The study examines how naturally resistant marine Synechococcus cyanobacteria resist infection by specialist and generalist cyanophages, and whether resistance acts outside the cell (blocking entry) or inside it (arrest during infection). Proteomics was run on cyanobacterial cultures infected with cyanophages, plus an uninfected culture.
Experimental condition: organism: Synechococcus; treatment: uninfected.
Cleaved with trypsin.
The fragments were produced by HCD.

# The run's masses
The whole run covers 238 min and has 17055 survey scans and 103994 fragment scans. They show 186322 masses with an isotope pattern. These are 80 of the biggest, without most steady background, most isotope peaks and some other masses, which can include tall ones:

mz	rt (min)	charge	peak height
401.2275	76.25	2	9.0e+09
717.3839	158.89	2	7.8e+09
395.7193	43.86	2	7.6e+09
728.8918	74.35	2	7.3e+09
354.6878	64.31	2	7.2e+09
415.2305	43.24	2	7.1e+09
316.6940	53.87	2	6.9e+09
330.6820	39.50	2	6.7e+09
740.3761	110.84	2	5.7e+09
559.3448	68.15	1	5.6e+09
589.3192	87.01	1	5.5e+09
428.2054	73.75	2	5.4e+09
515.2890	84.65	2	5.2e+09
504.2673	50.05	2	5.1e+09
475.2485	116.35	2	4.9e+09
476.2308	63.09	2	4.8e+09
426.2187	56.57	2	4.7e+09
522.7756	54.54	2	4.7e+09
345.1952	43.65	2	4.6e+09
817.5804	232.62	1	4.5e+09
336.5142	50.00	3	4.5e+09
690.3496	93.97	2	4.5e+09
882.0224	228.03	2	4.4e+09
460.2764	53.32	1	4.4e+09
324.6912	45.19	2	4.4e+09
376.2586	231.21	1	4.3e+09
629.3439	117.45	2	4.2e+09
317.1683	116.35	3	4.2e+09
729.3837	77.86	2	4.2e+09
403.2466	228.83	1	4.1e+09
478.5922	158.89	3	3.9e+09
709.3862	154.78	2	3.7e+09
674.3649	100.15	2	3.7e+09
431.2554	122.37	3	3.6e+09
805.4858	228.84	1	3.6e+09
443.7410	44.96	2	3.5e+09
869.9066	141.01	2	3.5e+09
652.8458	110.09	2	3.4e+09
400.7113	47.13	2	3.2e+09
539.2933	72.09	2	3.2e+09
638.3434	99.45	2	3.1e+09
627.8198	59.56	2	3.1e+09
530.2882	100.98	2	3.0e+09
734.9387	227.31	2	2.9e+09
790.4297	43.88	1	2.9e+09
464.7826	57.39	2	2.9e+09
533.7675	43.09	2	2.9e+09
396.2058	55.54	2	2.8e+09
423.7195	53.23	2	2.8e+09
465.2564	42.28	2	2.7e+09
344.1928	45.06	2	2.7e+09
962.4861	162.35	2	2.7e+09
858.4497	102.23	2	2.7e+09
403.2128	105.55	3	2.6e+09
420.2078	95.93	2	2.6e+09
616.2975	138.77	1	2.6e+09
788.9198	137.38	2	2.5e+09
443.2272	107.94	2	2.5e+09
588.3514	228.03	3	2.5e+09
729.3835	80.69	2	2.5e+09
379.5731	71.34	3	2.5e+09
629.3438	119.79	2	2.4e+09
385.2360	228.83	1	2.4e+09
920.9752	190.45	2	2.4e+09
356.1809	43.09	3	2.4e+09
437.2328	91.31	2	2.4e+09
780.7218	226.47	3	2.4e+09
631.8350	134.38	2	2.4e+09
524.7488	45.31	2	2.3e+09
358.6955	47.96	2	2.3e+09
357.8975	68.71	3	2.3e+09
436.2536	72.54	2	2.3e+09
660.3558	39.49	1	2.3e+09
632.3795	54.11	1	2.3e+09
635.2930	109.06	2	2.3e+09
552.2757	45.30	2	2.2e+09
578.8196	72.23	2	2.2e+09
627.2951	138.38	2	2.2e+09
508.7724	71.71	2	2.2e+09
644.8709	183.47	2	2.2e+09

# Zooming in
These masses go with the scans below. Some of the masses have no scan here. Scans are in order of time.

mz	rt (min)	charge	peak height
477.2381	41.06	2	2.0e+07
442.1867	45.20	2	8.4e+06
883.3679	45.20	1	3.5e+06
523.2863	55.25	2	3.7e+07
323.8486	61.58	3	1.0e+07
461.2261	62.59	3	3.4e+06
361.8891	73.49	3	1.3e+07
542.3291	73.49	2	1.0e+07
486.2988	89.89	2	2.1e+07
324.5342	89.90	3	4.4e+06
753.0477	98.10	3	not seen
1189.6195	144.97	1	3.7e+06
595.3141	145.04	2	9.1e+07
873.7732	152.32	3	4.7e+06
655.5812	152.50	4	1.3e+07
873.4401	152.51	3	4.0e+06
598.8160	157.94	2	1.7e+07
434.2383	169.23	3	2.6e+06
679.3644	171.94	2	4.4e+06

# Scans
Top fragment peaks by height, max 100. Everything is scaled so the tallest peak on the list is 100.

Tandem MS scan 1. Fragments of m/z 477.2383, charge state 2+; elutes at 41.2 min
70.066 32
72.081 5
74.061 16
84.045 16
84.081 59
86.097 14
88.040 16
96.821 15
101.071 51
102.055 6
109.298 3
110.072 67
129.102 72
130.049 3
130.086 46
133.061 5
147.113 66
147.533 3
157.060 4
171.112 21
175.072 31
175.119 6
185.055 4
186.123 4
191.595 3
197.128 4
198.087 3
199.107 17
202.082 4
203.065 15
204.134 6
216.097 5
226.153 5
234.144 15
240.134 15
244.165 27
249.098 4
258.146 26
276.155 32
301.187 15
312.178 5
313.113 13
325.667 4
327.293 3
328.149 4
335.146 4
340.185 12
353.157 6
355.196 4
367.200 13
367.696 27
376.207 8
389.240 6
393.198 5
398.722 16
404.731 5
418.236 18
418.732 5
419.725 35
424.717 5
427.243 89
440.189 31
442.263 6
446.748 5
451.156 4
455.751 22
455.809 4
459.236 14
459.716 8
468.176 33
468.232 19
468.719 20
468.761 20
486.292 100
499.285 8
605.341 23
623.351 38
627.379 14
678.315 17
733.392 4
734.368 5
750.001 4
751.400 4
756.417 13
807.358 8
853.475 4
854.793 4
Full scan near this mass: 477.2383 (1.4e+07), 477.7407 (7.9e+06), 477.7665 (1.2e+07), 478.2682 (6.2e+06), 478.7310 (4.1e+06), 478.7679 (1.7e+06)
Leading candidate: DSQHPIEK (99%)
Annotation: 70.066 = immonium P | 84.045 = immonium E-H2O | 84.081 = immonium K-NH3 | 86.097 = immonium L/I | 88.040 = a1 | 101.071 = immonium Q | 102.055 = immonium E | 110.072 = immonium H | 129.102 = y1-H2O | 130.086 = y1-NH3 | 147.113 = y1 | 175.072 = a2 | 185.055 = b2-H2O | 198.087 = SQ-H2O internal | 203.065 = b2 | 216.097 = SQ internal | 258.146 = y2-H2O | 276.155 = y2 | 312.178 = y5^2 | 313.113 = b3-H2O | 335.146 = SQH-H2O internal | 340.185 = PIE internal | 353.157 = SQH internal | 367.200 = y6-H2O^2 | 367.696 = y6-NH3^2 | 376.207 = y6^2 | 389.240 = y3 | 419.725 = y7^2 | 440.189 = a4 | 451.156 = b4-NH3 | 468.176 = b4 | 468.232 = prec-H2O^2 | 468.719 = prec-NH3^2 | 486.292 = y4 | 605.341 = y5-H2O | 623.351 = y5 | 678.315 = b6 | 733.392 = y6-H2O | 751.400 = y6 | 807.358 = b7

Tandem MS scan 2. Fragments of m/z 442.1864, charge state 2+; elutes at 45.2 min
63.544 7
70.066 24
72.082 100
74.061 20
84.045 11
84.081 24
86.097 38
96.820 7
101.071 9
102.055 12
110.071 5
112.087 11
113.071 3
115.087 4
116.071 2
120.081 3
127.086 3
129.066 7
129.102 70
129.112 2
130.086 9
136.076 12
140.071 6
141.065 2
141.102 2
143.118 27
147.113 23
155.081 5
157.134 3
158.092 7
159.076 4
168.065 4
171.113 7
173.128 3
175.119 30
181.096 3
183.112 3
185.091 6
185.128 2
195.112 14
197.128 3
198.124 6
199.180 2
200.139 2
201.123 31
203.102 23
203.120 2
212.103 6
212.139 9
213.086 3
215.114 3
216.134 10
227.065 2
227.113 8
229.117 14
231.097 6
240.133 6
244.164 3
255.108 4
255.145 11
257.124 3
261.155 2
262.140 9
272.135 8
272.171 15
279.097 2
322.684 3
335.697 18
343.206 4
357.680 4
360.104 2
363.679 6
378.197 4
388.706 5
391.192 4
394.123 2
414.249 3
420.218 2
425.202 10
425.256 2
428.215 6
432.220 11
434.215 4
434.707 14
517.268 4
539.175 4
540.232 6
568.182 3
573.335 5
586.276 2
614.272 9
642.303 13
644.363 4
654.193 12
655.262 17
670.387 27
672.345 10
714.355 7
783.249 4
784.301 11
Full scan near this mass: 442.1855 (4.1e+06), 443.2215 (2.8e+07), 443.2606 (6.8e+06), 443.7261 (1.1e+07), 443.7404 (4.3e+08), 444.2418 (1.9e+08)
Leading candidate: VEDDYN[Deamidated]K (95%)
Annotation: 72.082 = immonium V | 84.045 = immonium E-H2O | 84.081 = immonium K-NH3 | 102.055 = immonium E | 129.102 = y1-H2O | 130.086 = y1-NH3 | 136.076 = immonium Y | 147.113 = y1 | 201.123 = a2 | 229.117 = b2 | 262.140 = y2 | 360.104 = EDD internal | 394.123 = DDY internal | 425.202 = y3 | 540.232 = y4 | 655.262 = y5 | 784.301 = y6

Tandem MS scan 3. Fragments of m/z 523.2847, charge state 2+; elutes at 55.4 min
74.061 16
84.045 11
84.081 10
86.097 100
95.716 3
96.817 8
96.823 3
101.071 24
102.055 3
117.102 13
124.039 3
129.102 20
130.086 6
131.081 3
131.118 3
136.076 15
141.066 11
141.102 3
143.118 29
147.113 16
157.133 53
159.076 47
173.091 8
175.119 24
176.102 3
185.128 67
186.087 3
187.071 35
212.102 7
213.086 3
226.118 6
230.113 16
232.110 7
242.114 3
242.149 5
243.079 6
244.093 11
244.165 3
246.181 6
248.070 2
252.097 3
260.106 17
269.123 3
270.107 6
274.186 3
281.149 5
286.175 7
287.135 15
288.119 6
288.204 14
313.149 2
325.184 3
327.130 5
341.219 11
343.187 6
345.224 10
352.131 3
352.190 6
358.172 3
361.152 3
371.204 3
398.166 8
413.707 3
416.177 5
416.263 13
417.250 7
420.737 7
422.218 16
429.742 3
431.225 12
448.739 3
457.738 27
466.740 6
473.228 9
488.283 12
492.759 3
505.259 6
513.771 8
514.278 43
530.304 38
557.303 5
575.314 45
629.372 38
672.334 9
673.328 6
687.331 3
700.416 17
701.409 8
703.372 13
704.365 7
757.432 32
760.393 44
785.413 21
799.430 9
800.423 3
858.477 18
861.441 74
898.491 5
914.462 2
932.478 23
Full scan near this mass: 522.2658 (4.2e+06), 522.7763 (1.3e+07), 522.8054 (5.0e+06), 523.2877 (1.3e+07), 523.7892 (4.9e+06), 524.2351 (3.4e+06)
Leading candidate: IATGQSAEIR (99%)
Annotation: 74.061 = immonium T | 84.045 = immonium E-H2O | 86.097 = immonium L/I | 101.071 = immonium Q | 102.055 = immonium E | 131.081 = TG-CO internal | 141.066 = TG-H2O internal | 157.133 = a2 | 159.076 = TG internal | 173.091 = AT internal | 175.119 = y1 | 185.128 = b2 | 186.087 = GQ internal | 212.102 = ATG-H2O internal | 230.113 = ATG internal | 269.123 = TGQ-H2O internal | 286.175 = b3 | 287.135 = TGQ internal | 288.204 = y2 | 325.184 = b4-H2O | 343.187 = y6-H2O^2 | 352.190 = y6^2 | 358.172 = ATGQ internal | 417.250 = y3 | 422.218 = y8-H2O^2 | 431.225 = y8^2 | 457.738 = y9-H2O^2 | 466.740 = y9^2 | 488.283 = y4 | 514.278 = prec-H2O^2 | 557.303 = y5-H2O | 575.314 = y5 | 703.372 = y6 | 760.393 = y7 | 861.441 = y8 | 914.462 = y9-H2O | 932.478 = y9
Likely interfering peptide: GETGAVNAAVR, 2+, precursor 522.78. Ions: 187.071 = b2 | 274.186 = y2 | 288.119 = b3 | 345.224 = y3 | 416.177 = b5 | 416.263 = y4 | 530.304 = y5 | 629.372 = y6 | 757.432 = y8 | 858.477 = y9

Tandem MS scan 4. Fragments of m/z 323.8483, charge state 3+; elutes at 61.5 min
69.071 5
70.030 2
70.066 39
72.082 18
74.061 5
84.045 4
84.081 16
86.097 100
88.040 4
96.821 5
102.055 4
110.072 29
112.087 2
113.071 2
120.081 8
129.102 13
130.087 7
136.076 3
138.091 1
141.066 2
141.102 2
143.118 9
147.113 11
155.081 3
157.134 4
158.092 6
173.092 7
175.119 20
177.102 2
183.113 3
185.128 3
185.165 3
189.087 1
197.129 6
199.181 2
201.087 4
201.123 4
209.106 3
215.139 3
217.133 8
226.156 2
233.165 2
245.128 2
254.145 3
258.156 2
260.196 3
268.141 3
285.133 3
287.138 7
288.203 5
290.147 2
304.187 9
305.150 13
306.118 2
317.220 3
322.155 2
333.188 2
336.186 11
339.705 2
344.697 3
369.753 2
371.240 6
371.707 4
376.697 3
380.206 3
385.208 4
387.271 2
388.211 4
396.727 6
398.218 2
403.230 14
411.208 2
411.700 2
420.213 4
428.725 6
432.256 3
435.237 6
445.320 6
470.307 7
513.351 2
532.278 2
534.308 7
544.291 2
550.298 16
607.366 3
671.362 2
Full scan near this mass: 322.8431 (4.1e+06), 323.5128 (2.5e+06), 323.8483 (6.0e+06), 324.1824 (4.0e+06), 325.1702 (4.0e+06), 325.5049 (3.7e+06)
Leading candidate: INAHVLM[Oxidation]R (99%)
Annotation: 72.082 = immonium V | 86.097 = immonium L/I | 110.072 = immonium H | 112.087 = immonium R-NH3 | 158.092 = y1-NH3 | 175.119 = y1 | 258.156 = y2-CH4SO | 304.187 = y5-CH4SO^2 | 322.155 = y2 | 336.186 = y5^2 | 339.705 = y6-CH4SO^2 | 371.240 = y3-CH4SO | 371.707 = y6^2 | 396.727 = y7-CH4SO^2 | 398.218 = b7^2 | 420.213 = y7-NH3^2 | 428.725 = y7^2 | 435.237 = y3 | 470.307 = y4-CH4SO | 534.308 = y4 | 607.366 = y5-CH4SO | 671.362 = y5

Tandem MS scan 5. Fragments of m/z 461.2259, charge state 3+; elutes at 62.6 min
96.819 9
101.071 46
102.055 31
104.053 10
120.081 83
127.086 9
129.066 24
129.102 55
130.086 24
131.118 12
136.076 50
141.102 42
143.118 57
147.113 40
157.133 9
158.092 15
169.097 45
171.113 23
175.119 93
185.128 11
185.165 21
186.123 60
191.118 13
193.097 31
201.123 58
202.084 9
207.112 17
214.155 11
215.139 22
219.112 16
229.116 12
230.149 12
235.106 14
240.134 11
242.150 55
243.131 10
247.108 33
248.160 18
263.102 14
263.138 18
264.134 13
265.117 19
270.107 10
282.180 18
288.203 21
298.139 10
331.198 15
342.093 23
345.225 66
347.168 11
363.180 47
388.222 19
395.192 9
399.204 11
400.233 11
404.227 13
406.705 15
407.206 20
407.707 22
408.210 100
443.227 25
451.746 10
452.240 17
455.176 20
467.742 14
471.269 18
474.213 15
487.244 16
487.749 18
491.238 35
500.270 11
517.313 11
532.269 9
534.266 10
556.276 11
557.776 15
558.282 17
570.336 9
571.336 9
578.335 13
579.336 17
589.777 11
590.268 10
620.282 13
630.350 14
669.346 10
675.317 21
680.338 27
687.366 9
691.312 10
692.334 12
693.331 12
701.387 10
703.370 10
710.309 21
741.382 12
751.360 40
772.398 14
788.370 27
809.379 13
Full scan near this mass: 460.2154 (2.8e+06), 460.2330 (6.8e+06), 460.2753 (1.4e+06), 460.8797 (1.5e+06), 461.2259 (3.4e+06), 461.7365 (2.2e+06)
Leading candidate: unknown

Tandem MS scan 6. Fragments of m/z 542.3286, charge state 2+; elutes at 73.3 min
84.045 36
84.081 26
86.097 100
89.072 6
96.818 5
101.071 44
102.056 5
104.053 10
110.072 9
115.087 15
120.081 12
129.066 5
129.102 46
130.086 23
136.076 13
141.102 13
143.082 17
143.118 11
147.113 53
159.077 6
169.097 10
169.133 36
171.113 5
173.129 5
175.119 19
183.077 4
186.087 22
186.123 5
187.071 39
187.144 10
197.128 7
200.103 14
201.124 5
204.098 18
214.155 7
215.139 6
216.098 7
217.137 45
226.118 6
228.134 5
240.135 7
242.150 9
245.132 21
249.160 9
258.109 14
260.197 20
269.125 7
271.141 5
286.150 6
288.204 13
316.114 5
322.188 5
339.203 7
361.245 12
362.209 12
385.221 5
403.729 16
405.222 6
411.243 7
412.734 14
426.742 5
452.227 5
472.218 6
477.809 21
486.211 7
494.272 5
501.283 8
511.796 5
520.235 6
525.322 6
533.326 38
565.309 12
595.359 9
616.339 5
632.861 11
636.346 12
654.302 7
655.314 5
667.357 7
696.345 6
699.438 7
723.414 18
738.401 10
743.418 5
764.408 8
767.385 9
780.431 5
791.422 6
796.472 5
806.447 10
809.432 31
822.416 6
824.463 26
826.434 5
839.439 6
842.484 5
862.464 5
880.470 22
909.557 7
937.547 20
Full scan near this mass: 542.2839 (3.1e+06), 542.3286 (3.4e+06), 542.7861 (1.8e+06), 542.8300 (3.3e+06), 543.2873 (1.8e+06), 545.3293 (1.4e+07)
Leading candidate: ERVPLQTLK (99%)
Annotation: 84.045 = immonium E-H2O | 84.081 = immonium K-NH3 | 86.097 = immonium L/I | 101.071 = immonium Q | 102.056 = a1 | 129.102 = y1-H2O | 130.086 = y1-NH3 | 147.113 = y1 | 260.197 = y2 | 269.125 = b2-NH3 | 286.150 = b2 | 339.203 = PLQ internal | 361.245 = y3 | 362.209 = b6^2 | 385.221 = b3 | 403.729 = b7-H2O^2 | 412.734 = b7^2 | 477.809 = y8^2 | 533.326 = prec-H2O^2 | 595.359 = b5 | 699.438 = y6 | 723.414 = b6 | 796.472 = a7 | 806.447 = b7-H2O | 824.463 = b7 | 909.557 = a8 | 937.547 = b8

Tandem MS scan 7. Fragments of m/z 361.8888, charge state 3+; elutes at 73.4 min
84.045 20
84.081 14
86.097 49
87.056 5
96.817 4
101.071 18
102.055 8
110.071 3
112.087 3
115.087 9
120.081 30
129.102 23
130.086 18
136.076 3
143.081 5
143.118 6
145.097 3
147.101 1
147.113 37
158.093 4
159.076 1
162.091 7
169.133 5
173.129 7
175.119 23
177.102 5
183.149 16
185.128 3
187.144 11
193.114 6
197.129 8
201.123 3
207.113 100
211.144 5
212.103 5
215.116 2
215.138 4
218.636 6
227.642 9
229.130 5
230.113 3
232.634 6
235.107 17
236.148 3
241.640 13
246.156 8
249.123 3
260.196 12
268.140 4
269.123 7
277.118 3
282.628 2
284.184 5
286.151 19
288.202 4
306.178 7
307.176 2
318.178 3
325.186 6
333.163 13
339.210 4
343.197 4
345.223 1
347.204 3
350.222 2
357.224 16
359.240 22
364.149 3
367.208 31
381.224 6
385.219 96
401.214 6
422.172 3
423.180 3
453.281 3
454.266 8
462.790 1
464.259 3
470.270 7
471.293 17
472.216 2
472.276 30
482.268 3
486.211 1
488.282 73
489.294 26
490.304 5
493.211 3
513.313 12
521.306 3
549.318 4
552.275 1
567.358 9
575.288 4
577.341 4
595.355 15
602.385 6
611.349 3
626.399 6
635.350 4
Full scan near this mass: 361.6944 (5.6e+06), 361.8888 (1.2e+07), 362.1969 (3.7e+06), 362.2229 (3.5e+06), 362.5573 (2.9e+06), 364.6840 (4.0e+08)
The same neutral mass as scan 6, in a different charge state and at about the same time. The peaks in common include scan 6's b2, b3, b5, y1 and y2.
Leading candidate: ERVPLQTLK (99%)
Annotation: 84.045 = immonium E-H2O | 84.081 = immonium K-NH3 | 86.097 = immonium L/I | 101.071 = immonium Q | 102.055 = a1 | 112.087 = immonium R-NH3 | 129.102 = y1-H2O | 130.086 = y1-NH3 | 147.113 = y1 | 193.114 = b3^2 | 232.634 = b4-H2O^2 | 236.148 = y4-H2O^2 | 241.640 = b4^2 | 260.196 = y2 | 268.140 = b2-H2O | 269.123 = b2-NH3 | 286.151 = b2 | 325.186 = LQT-H2O internal | 343.197 = LQT internal | 350.222 = y6^2 | 357.224 = a3 | 367.208 = b3-H2O | 385.219 = b3 | 464.259 = b4-H2O | 471.293 = y4-H2O | 472.276 = y4-NH3 | 482.268 = b4 | 567.358 = a5 | 577.341 = b5-H2O | 595.355 = b5 | 602.385 = y5

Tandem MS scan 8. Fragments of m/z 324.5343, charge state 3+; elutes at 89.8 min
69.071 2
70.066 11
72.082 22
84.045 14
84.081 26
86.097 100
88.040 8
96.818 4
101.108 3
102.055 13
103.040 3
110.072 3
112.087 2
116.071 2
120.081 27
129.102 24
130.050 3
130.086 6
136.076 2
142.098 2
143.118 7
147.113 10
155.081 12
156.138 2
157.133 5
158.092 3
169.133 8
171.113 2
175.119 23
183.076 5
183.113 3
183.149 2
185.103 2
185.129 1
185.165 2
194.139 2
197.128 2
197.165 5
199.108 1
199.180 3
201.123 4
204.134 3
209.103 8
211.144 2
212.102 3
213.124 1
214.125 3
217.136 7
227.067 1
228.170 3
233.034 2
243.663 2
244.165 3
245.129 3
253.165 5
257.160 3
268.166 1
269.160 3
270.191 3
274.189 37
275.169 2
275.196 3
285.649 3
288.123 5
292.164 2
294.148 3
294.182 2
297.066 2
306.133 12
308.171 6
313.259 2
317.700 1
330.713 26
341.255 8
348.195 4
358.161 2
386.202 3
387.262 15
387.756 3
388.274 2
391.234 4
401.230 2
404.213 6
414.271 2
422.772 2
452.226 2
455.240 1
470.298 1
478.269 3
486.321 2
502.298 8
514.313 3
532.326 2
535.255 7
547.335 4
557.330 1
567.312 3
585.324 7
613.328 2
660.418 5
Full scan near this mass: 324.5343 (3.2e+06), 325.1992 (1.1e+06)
Leading candidate: KVLEDLVR (99%)
Annotation: 72.082 = immonium V | 84.045 = immonium E-H2O | 84.081 = immonium K-NH3 | 86.097 = immonium L/I | 88.040 = immonium D | 101.108 = a1 | 102.055 = immonium E | 112.087 = immonium R-NH3 | 158.092 = y1-NH3 | 175.119 = y1 | 194.139 = y3^2 | 211.144 = b2-NH3 | 228.170 = b2 | 257.160 = y2-NH3 | 274.189 = y2 | 313.259 = a3 | 341.255 = b3 | 358.161 = LED internal | 470.298 = b4 | 502.298 = y4 | 557.330 = a5 | 567.312 = b5-H2O | 585.324 = b5 | 613.328 = y5-H2O

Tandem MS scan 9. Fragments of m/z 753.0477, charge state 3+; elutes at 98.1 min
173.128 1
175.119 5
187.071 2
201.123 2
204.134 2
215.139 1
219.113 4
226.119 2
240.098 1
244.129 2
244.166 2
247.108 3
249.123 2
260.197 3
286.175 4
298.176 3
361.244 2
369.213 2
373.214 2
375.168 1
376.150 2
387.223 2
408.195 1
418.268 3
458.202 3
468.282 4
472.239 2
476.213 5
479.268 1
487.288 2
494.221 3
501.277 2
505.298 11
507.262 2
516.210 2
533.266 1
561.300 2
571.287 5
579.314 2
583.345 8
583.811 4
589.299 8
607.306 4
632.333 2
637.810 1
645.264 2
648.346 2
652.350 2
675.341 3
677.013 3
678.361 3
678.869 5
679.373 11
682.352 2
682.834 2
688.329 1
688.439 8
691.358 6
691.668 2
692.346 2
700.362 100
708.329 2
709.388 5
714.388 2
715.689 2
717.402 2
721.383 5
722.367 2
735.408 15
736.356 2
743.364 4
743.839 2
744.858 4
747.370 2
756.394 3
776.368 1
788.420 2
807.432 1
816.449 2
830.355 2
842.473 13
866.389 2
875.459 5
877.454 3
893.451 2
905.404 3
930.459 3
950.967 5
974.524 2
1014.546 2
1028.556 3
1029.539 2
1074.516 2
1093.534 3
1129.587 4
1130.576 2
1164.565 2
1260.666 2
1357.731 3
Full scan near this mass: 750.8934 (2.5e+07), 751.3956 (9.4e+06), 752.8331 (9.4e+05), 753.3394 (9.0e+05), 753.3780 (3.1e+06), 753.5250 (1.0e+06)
Leading candidate: LDKN[Deamidated]GDGEPIDKVSINSTPTR (90%)
Annotation: 175.119 = y1 | 201.123 = a2 | 373.214 = y3 | 472.239 = b4 | 561.300 = y5 | 675.341 = y6 | 677.013 = y19^3 | 682.834 = b13-H2O^2 | 714.388 = y13^2 | 747.370 = prec-NH3^3 | 788.420 = y7 | 807.432 = y15^2 | 830.355 = b8 | 875.459 = y8 | 893.451 = y17^2 | 950.967 = y18^2 | 974.524 = y9

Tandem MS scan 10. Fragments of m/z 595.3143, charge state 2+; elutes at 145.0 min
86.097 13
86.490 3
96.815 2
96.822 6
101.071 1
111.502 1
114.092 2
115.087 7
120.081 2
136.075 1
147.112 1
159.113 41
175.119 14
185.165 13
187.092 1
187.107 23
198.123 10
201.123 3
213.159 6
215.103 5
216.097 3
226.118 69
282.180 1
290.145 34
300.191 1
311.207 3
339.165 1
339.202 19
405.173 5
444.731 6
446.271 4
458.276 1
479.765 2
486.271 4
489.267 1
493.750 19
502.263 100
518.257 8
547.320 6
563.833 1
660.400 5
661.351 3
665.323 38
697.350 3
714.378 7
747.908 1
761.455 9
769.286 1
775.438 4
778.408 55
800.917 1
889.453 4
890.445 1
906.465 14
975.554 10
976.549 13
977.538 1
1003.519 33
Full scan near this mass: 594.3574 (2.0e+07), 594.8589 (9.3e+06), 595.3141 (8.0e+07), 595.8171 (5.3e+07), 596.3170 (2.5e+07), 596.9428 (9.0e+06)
Leading candidate: SVPQIFIDDR (99%)
Annotation: 86.097 = immonium L/I | 101.071 = immonium Q | 120.081 = immonium F | 159.113 = a2 | 175.119 = y1 | 187.107 = b2 | 198.123 = PQ-CO internal | 226.118 = PQ internal | 290.145 = y2 | 339.202 = PQI internal | 405.173 = y3 | 444.731 = y7-H2O^2 | 486.271 = PQIF internal | 489.267 = IFID internal | 493.750 = y8-NH3^2 | 502.263 = y8^2 | 518.257 = y4 | 665.323 = y5 | 714.378 = PQIFID internal | 778.408 = y6 | 906.465 = y7 | 1003.519 = y8

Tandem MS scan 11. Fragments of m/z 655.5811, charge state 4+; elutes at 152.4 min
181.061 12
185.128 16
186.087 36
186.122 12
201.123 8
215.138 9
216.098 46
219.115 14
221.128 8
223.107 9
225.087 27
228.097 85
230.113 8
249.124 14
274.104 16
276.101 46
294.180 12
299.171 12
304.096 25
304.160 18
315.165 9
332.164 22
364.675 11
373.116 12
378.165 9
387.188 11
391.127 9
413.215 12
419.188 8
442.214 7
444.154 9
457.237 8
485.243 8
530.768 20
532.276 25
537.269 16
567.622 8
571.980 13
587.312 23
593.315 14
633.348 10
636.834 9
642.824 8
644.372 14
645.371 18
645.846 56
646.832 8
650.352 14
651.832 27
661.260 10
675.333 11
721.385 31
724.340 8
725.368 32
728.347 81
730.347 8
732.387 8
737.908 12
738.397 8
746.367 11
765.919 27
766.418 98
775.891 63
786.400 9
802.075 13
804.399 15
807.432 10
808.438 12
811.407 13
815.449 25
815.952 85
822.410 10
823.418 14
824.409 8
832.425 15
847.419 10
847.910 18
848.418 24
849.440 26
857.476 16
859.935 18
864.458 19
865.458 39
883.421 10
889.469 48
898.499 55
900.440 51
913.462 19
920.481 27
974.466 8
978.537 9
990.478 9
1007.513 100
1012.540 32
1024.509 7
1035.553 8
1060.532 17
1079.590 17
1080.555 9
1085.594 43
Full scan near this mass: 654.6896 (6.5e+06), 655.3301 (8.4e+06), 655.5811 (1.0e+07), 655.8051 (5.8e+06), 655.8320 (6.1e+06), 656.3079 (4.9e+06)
Leading candidate: SQVEKVDNPATFELFGKPGHFDR picked at isotope +1 (99%)
Annotation: 216.098 = b2 | 315.165 = b3 | 364.675 = y6^2 | 378.165 = TFE internal | 442.214 = b8-NH3^2 | 457.237 = y8^2 | 530.768 = y9^2 | 537.269 = FELF internal | 587.312 = y10^2 | 642.824 = y11-H2O^2 | 651.832 = y11^2 | 725.368 = y12^2 | 728.347 = y6 | 775.891 = y13^2 | 786.400 = b7 | 811.407 = y14^2 | 859.935 = y15^2 | 883.421 = b8-NH3 | 900.440 = b8 | 913.462 = y8 | 974.466 = y17^2 | 1060.532 = y9

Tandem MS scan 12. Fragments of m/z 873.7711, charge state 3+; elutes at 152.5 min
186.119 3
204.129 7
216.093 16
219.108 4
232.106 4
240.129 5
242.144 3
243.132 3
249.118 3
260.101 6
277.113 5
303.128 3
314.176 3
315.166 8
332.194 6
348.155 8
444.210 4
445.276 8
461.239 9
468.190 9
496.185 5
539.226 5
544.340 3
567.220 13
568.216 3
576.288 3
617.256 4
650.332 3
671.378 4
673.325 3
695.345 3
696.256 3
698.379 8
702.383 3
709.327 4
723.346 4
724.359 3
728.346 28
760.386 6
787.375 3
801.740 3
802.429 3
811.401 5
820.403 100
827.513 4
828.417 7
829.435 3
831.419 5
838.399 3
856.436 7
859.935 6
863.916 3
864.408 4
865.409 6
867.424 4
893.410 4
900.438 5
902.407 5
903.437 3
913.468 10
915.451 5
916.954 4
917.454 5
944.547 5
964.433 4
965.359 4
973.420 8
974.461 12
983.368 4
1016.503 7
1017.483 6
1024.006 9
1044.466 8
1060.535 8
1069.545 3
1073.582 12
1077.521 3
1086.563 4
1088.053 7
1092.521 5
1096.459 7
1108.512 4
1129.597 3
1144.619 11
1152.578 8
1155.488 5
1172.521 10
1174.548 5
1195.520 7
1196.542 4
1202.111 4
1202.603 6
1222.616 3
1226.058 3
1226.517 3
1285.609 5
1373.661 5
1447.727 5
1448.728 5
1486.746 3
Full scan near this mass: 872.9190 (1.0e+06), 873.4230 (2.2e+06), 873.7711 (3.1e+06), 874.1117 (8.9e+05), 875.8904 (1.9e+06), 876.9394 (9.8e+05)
Leading candidate: SQVEKVDNPATFELFGKPGHFDR picked at isotope +1 (99%)
Annotation: 219.108 = y3^2 | 315.166 = b3 | 444.210 = b4 | 576.288 = b11-H2O^2 | 671.378 = b6 | 723.346 = b13^2 | 728.346 = y6 | 801.740 = y21^3 | 811.401 = y14^2 | 856.436 = y7 | 859.935 = y15^2 | 867.424 = prec-H2O^3 | 900.438 = b8 | 913.468 = y8 | 916.954 = y16^2 | 917.454 = y16^2 iso1 | 974.461 = y17^2 | 1024.006 = y18^2 | 1060.535 = y9 | 1088.053 = y19^2 | 1152.578 = y20^2 | 1202.111 = y21^2 | 1202.603 = y21^2 iso1 | 1222.616 = b22^2 | 1285.609 = y11-NH3

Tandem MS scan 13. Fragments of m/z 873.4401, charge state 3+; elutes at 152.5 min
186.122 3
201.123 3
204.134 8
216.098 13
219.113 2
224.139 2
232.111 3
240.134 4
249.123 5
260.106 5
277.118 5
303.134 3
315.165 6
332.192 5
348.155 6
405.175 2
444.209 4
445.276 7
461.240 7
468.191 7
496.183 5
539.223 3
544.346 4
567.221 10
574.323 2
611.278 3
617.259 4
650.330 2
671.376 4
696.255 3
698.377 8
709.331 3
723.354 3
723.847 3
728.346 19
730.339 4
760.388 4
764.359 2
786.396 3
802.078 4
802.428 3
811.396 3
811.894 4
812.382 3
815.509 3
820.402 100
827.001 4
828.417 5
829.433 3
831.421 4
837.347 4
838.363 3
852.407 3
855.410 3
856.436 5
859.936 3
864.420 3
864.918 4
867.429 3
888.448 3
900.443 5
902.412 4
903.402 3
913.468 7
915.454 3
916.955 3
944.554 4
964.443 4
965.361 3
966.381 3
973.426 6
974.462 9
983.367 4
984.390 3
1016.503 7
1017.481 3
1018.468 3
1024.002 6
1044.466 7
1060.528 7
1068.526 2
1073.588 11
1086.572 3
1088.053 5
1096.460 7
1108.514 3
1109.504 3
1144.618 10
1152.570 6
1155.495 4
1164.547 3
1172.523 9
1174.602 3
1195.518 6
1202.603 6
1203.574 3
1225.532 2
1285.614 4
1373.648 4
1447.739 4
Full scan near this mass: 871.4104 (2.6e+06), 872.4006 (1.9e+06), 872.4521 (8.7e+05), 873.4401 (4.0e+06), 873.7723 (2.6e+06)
Leading candidate: SQVEKVDNPATFELFGKPGHFDR (99%)
Annotation: 216.098 = b2 | 219.113 = y3^2 | 315.165 = b3 | 444.209 = b4 | 671.376 = b6 | 723.354 = b13^2 | 728.346 = y6 | 786.396 = b7 | 811.396 = y14^2 | 811.894 = y14^2 iso1 | 856.436 = y7 | 859.936 = y15^2 | 867.429 = prec-H2O^3 | 900.443 = b8 | 913.468 = y8 | 916.955 = y16^2 | 974.462 = y17^2 | 1024.002 = y18^2 | 1060.528 = y9 | 1068.526 = b10 | 1088.053 = y19^2 | 1152.570 = y20^2 | 1285.614 = y11-NH3

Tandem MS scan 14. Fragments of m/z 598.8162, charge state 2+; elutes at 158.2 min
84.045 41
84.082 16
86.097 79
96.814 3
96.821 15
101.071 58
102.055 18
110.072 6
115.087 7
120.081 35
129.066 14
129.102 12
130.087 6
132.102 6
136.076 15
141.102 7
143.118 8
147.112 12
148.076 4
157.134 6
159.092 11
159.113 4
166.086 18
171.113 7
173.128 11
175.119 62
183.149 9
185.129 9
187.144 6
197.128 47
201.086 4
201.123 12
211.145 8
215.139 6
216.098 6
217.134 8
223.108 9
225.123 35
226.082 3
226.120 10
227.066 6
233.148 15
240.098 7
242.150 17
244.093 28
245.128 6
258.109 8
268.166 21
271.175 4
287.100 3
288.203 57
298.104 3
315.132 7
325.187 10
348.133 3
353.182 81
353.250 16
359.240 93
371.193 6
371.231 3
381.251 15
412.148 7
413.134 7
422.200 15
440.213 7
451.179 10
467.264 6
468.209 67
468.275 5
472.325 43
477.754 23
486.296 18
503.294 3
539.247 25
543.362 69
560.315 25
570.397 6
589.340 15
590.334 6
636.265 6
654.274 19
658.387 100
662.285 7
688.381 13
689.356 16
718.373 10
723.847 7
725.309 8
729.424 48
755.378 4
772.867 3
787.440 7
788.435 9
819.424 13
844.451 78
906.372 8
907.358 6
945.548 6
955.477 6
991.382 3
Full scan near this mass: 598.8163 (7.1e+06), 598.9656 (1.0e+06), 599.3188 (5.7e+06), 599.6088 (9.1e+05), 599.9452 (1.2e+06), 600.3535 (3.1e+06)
Leading candidate: [Gln->pyro-Glu]-QLQDADAIALR (99%)
Annotation: 84.045 = a1 | 86.097 = immonium L/I | 101.071 = immonium Q | 157.134 = AI-CO internal | 175.119 = y1 | 185.129 = AI internal | 197.128 = a2 | 216.098 = QD-CO internal | 225.123 = b2 | 242.150 = LQ internal | 244.093 = QD internal | 258.109 = ADA internal | 271.175 = y2-NH3 | 288.203 = y2 | 315.132 = QDA internal | 325.187 = a3 | 353.182 = b3 | 359.240 = y3 | 371.193 = ADAI internal | 440.213 = a4 | 451.179 = b4-NH3 | 468.209 = b4 | 472.325 = y4 | 477.754 = y9-H2O^2 | 539.247 = b5 | 543.362 = y5 | 636.265 = b6-H2O | 654.274 = b6 | 658.387 = y6 | 725.309 = b7 | 729.424 = y7 | 844.451 = y8 | 955.477 = y9-NH3

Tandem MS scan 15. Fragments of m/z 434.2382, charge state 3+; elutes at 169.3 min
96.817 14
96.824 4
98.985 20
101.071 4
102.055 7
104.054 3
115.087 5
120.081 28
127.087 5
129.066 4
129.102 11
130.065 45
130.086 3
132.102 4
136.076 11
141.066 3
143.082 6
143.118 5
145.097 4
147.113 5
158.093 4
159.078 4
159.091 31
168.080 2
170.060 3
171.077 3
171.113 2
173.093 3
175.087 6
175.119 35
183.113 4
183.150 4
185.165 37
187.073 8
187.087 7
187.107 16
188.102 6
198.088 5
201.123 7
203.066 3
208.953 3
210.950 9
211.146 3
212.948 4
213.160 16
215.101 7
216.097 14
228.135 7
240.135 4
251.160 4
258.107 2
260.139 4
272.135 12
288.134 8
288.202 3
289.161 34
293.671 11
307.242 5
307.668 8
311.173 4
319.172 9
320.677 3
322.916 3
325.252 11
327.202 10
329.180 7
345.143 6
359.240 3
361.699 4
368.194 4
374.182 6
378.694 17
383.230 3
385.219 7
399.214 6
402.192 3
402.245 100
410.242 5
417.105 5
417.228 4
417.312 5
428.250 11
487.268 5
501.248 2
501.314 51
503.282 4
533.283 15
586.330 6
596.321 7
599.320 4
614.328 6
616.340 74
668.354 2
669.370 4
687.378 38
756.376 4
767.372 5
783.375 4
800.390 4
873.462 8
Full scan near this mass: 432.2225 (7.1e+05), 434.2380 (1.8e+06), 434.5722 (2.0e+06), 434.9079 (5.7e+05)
Leading candidate: VLNTWADVLNR (99%)
Annotation: 158.093 = y1-NH3 | 159.078 = AD-CO internal | 159.091 = immonium W | 175.119 = y1 | 185.165 = a2 | 187.073 = AD internal | 187.107 = DV-CO internal | 188.102 = NT-CO internal | 198.088 = NT-H2O internal | 213.160 = b2 | 215.101 = DV internal | 216.097 = NT internal | 228.135 = LN internal | 251.160 = y4^2 | 260.139 = TW-CO internal | 272.135 = y2-NH3 | 288.134 = TW internal | 289.161 = y2 | 311.173 = LNT-H2O internal | 327.202 = b3 | 329.180 = LNT internal | 385.219 = y3-NH3 | 402.245 = y3 | 410.242 = b4-H2O | 428.250 = b4 | 501.314 = y4 | 586.330 = a5 | 596.321 = b5-H2O | 599.320 = y5-NH3 | 614.328 = b5 | 616.340 = y5 | 669.370 = y6-H2O | 687.378 = y6 | 800.390 = b7 | 873.462 = y7

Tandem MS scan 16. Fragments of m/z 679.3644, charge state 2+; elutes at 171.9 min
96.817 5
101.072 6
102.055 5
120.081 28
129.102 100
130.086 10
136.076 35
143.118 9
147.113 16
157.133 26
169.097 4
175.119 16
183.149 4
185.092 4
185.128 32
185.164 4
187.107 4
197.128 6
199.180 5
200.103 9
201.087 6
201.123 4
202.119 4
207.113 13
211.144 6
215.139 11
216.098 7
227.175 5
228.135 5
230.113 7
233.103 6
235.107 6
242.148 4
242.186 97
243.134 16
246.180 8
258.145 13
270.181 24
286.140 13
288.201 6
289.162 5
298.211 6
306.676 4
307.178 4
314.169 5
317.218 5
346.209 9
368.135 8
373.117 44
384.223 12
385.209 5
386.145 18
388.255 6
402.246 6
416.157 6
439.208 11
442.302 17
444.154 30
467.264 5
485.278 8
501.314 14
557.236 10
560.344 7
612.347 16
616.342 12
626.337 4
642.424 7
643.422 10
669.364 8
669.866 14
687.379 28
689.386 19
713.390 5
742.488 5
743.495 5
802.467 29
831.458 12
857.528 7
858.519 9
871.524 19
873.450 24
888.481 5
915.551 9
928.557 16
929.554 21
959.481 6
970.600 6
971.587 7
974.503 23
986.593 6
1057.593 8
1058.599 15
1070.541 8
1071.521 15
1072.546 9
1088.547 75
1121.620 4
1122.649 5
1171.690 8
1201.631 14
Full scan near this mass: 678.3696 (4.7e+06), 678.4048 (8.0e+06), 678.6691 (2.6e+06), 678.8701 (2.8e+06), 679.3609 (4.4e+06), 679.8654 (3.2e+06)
Against scan 15, this peptide measures about 57.02 Da heavier. Recurring here: that scan's y1, y2, y3, y4, y5, y6 and y7. Moved by the same mass: that scan's b2 to 270.181, b3 to 384.223.
Leading candidate: [Carbamidomethyl]-VLNTWADVLNR (75%)
Annotation: 129.102 = a1 | 175.119 = y1 | 242.186 = a2 | 270.181 = b2 | 286.140 = ADV internal | 289.162 = y2 | 384.223 = b3 | 402.246 = y3 | 467.264 = b4-H2O | 501.314 = y4 | 616.342 = y5 | 669.364 = y6-H2O | 687.379 = y6 | 873.450 = y7 | 974.503 = y8 | 1070.541 = y9-H2O | 1071.521 = y9-NH3 | 1088.547 = y9 | 1201.631 = y10

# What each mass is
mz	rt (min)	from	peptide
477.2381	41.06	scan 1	DSQHPIEK
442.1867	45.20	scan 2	VEDDYN[Deamidated]K
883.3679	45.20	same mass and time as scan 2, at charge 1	VEDDYN[Deamidated]K
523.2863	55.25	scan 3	IATGQSAEIR
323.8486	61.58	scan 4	INAHVLM[Oxidation]R
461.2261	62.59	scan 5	unlabelled
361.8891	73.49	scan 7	ERVPLQTLK
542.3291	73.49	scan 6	ERVPLQTLK
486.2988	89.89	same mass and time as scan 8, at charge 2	KVLEDLVR
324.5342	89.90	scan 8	KVLEDLVR
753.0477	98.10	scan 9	LDKN[Deamidated]GDGEPIDKVSINSTPTR
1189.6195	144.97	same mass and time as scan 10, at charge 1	SVPQIFIDDR
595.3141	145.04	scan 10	SVPQIFIDDR
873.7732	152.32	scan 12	SQVEKVDNPATFELFGKPGHFDR picked at isotope +1
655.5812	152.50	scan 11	SQVEKVDNPATFELFGKPGHFDR picked at isotope +1
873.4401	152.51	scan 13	SQVEKVDNPATFELFGKPGHFDR
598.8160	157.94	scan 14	[Gln->pyro-Glu]-QLQDADAIALR
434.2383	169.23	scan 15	VLNTWADVLNR
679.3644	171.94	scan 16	[Carbamidomethyl]-VLNTWADVLNR (uncertain)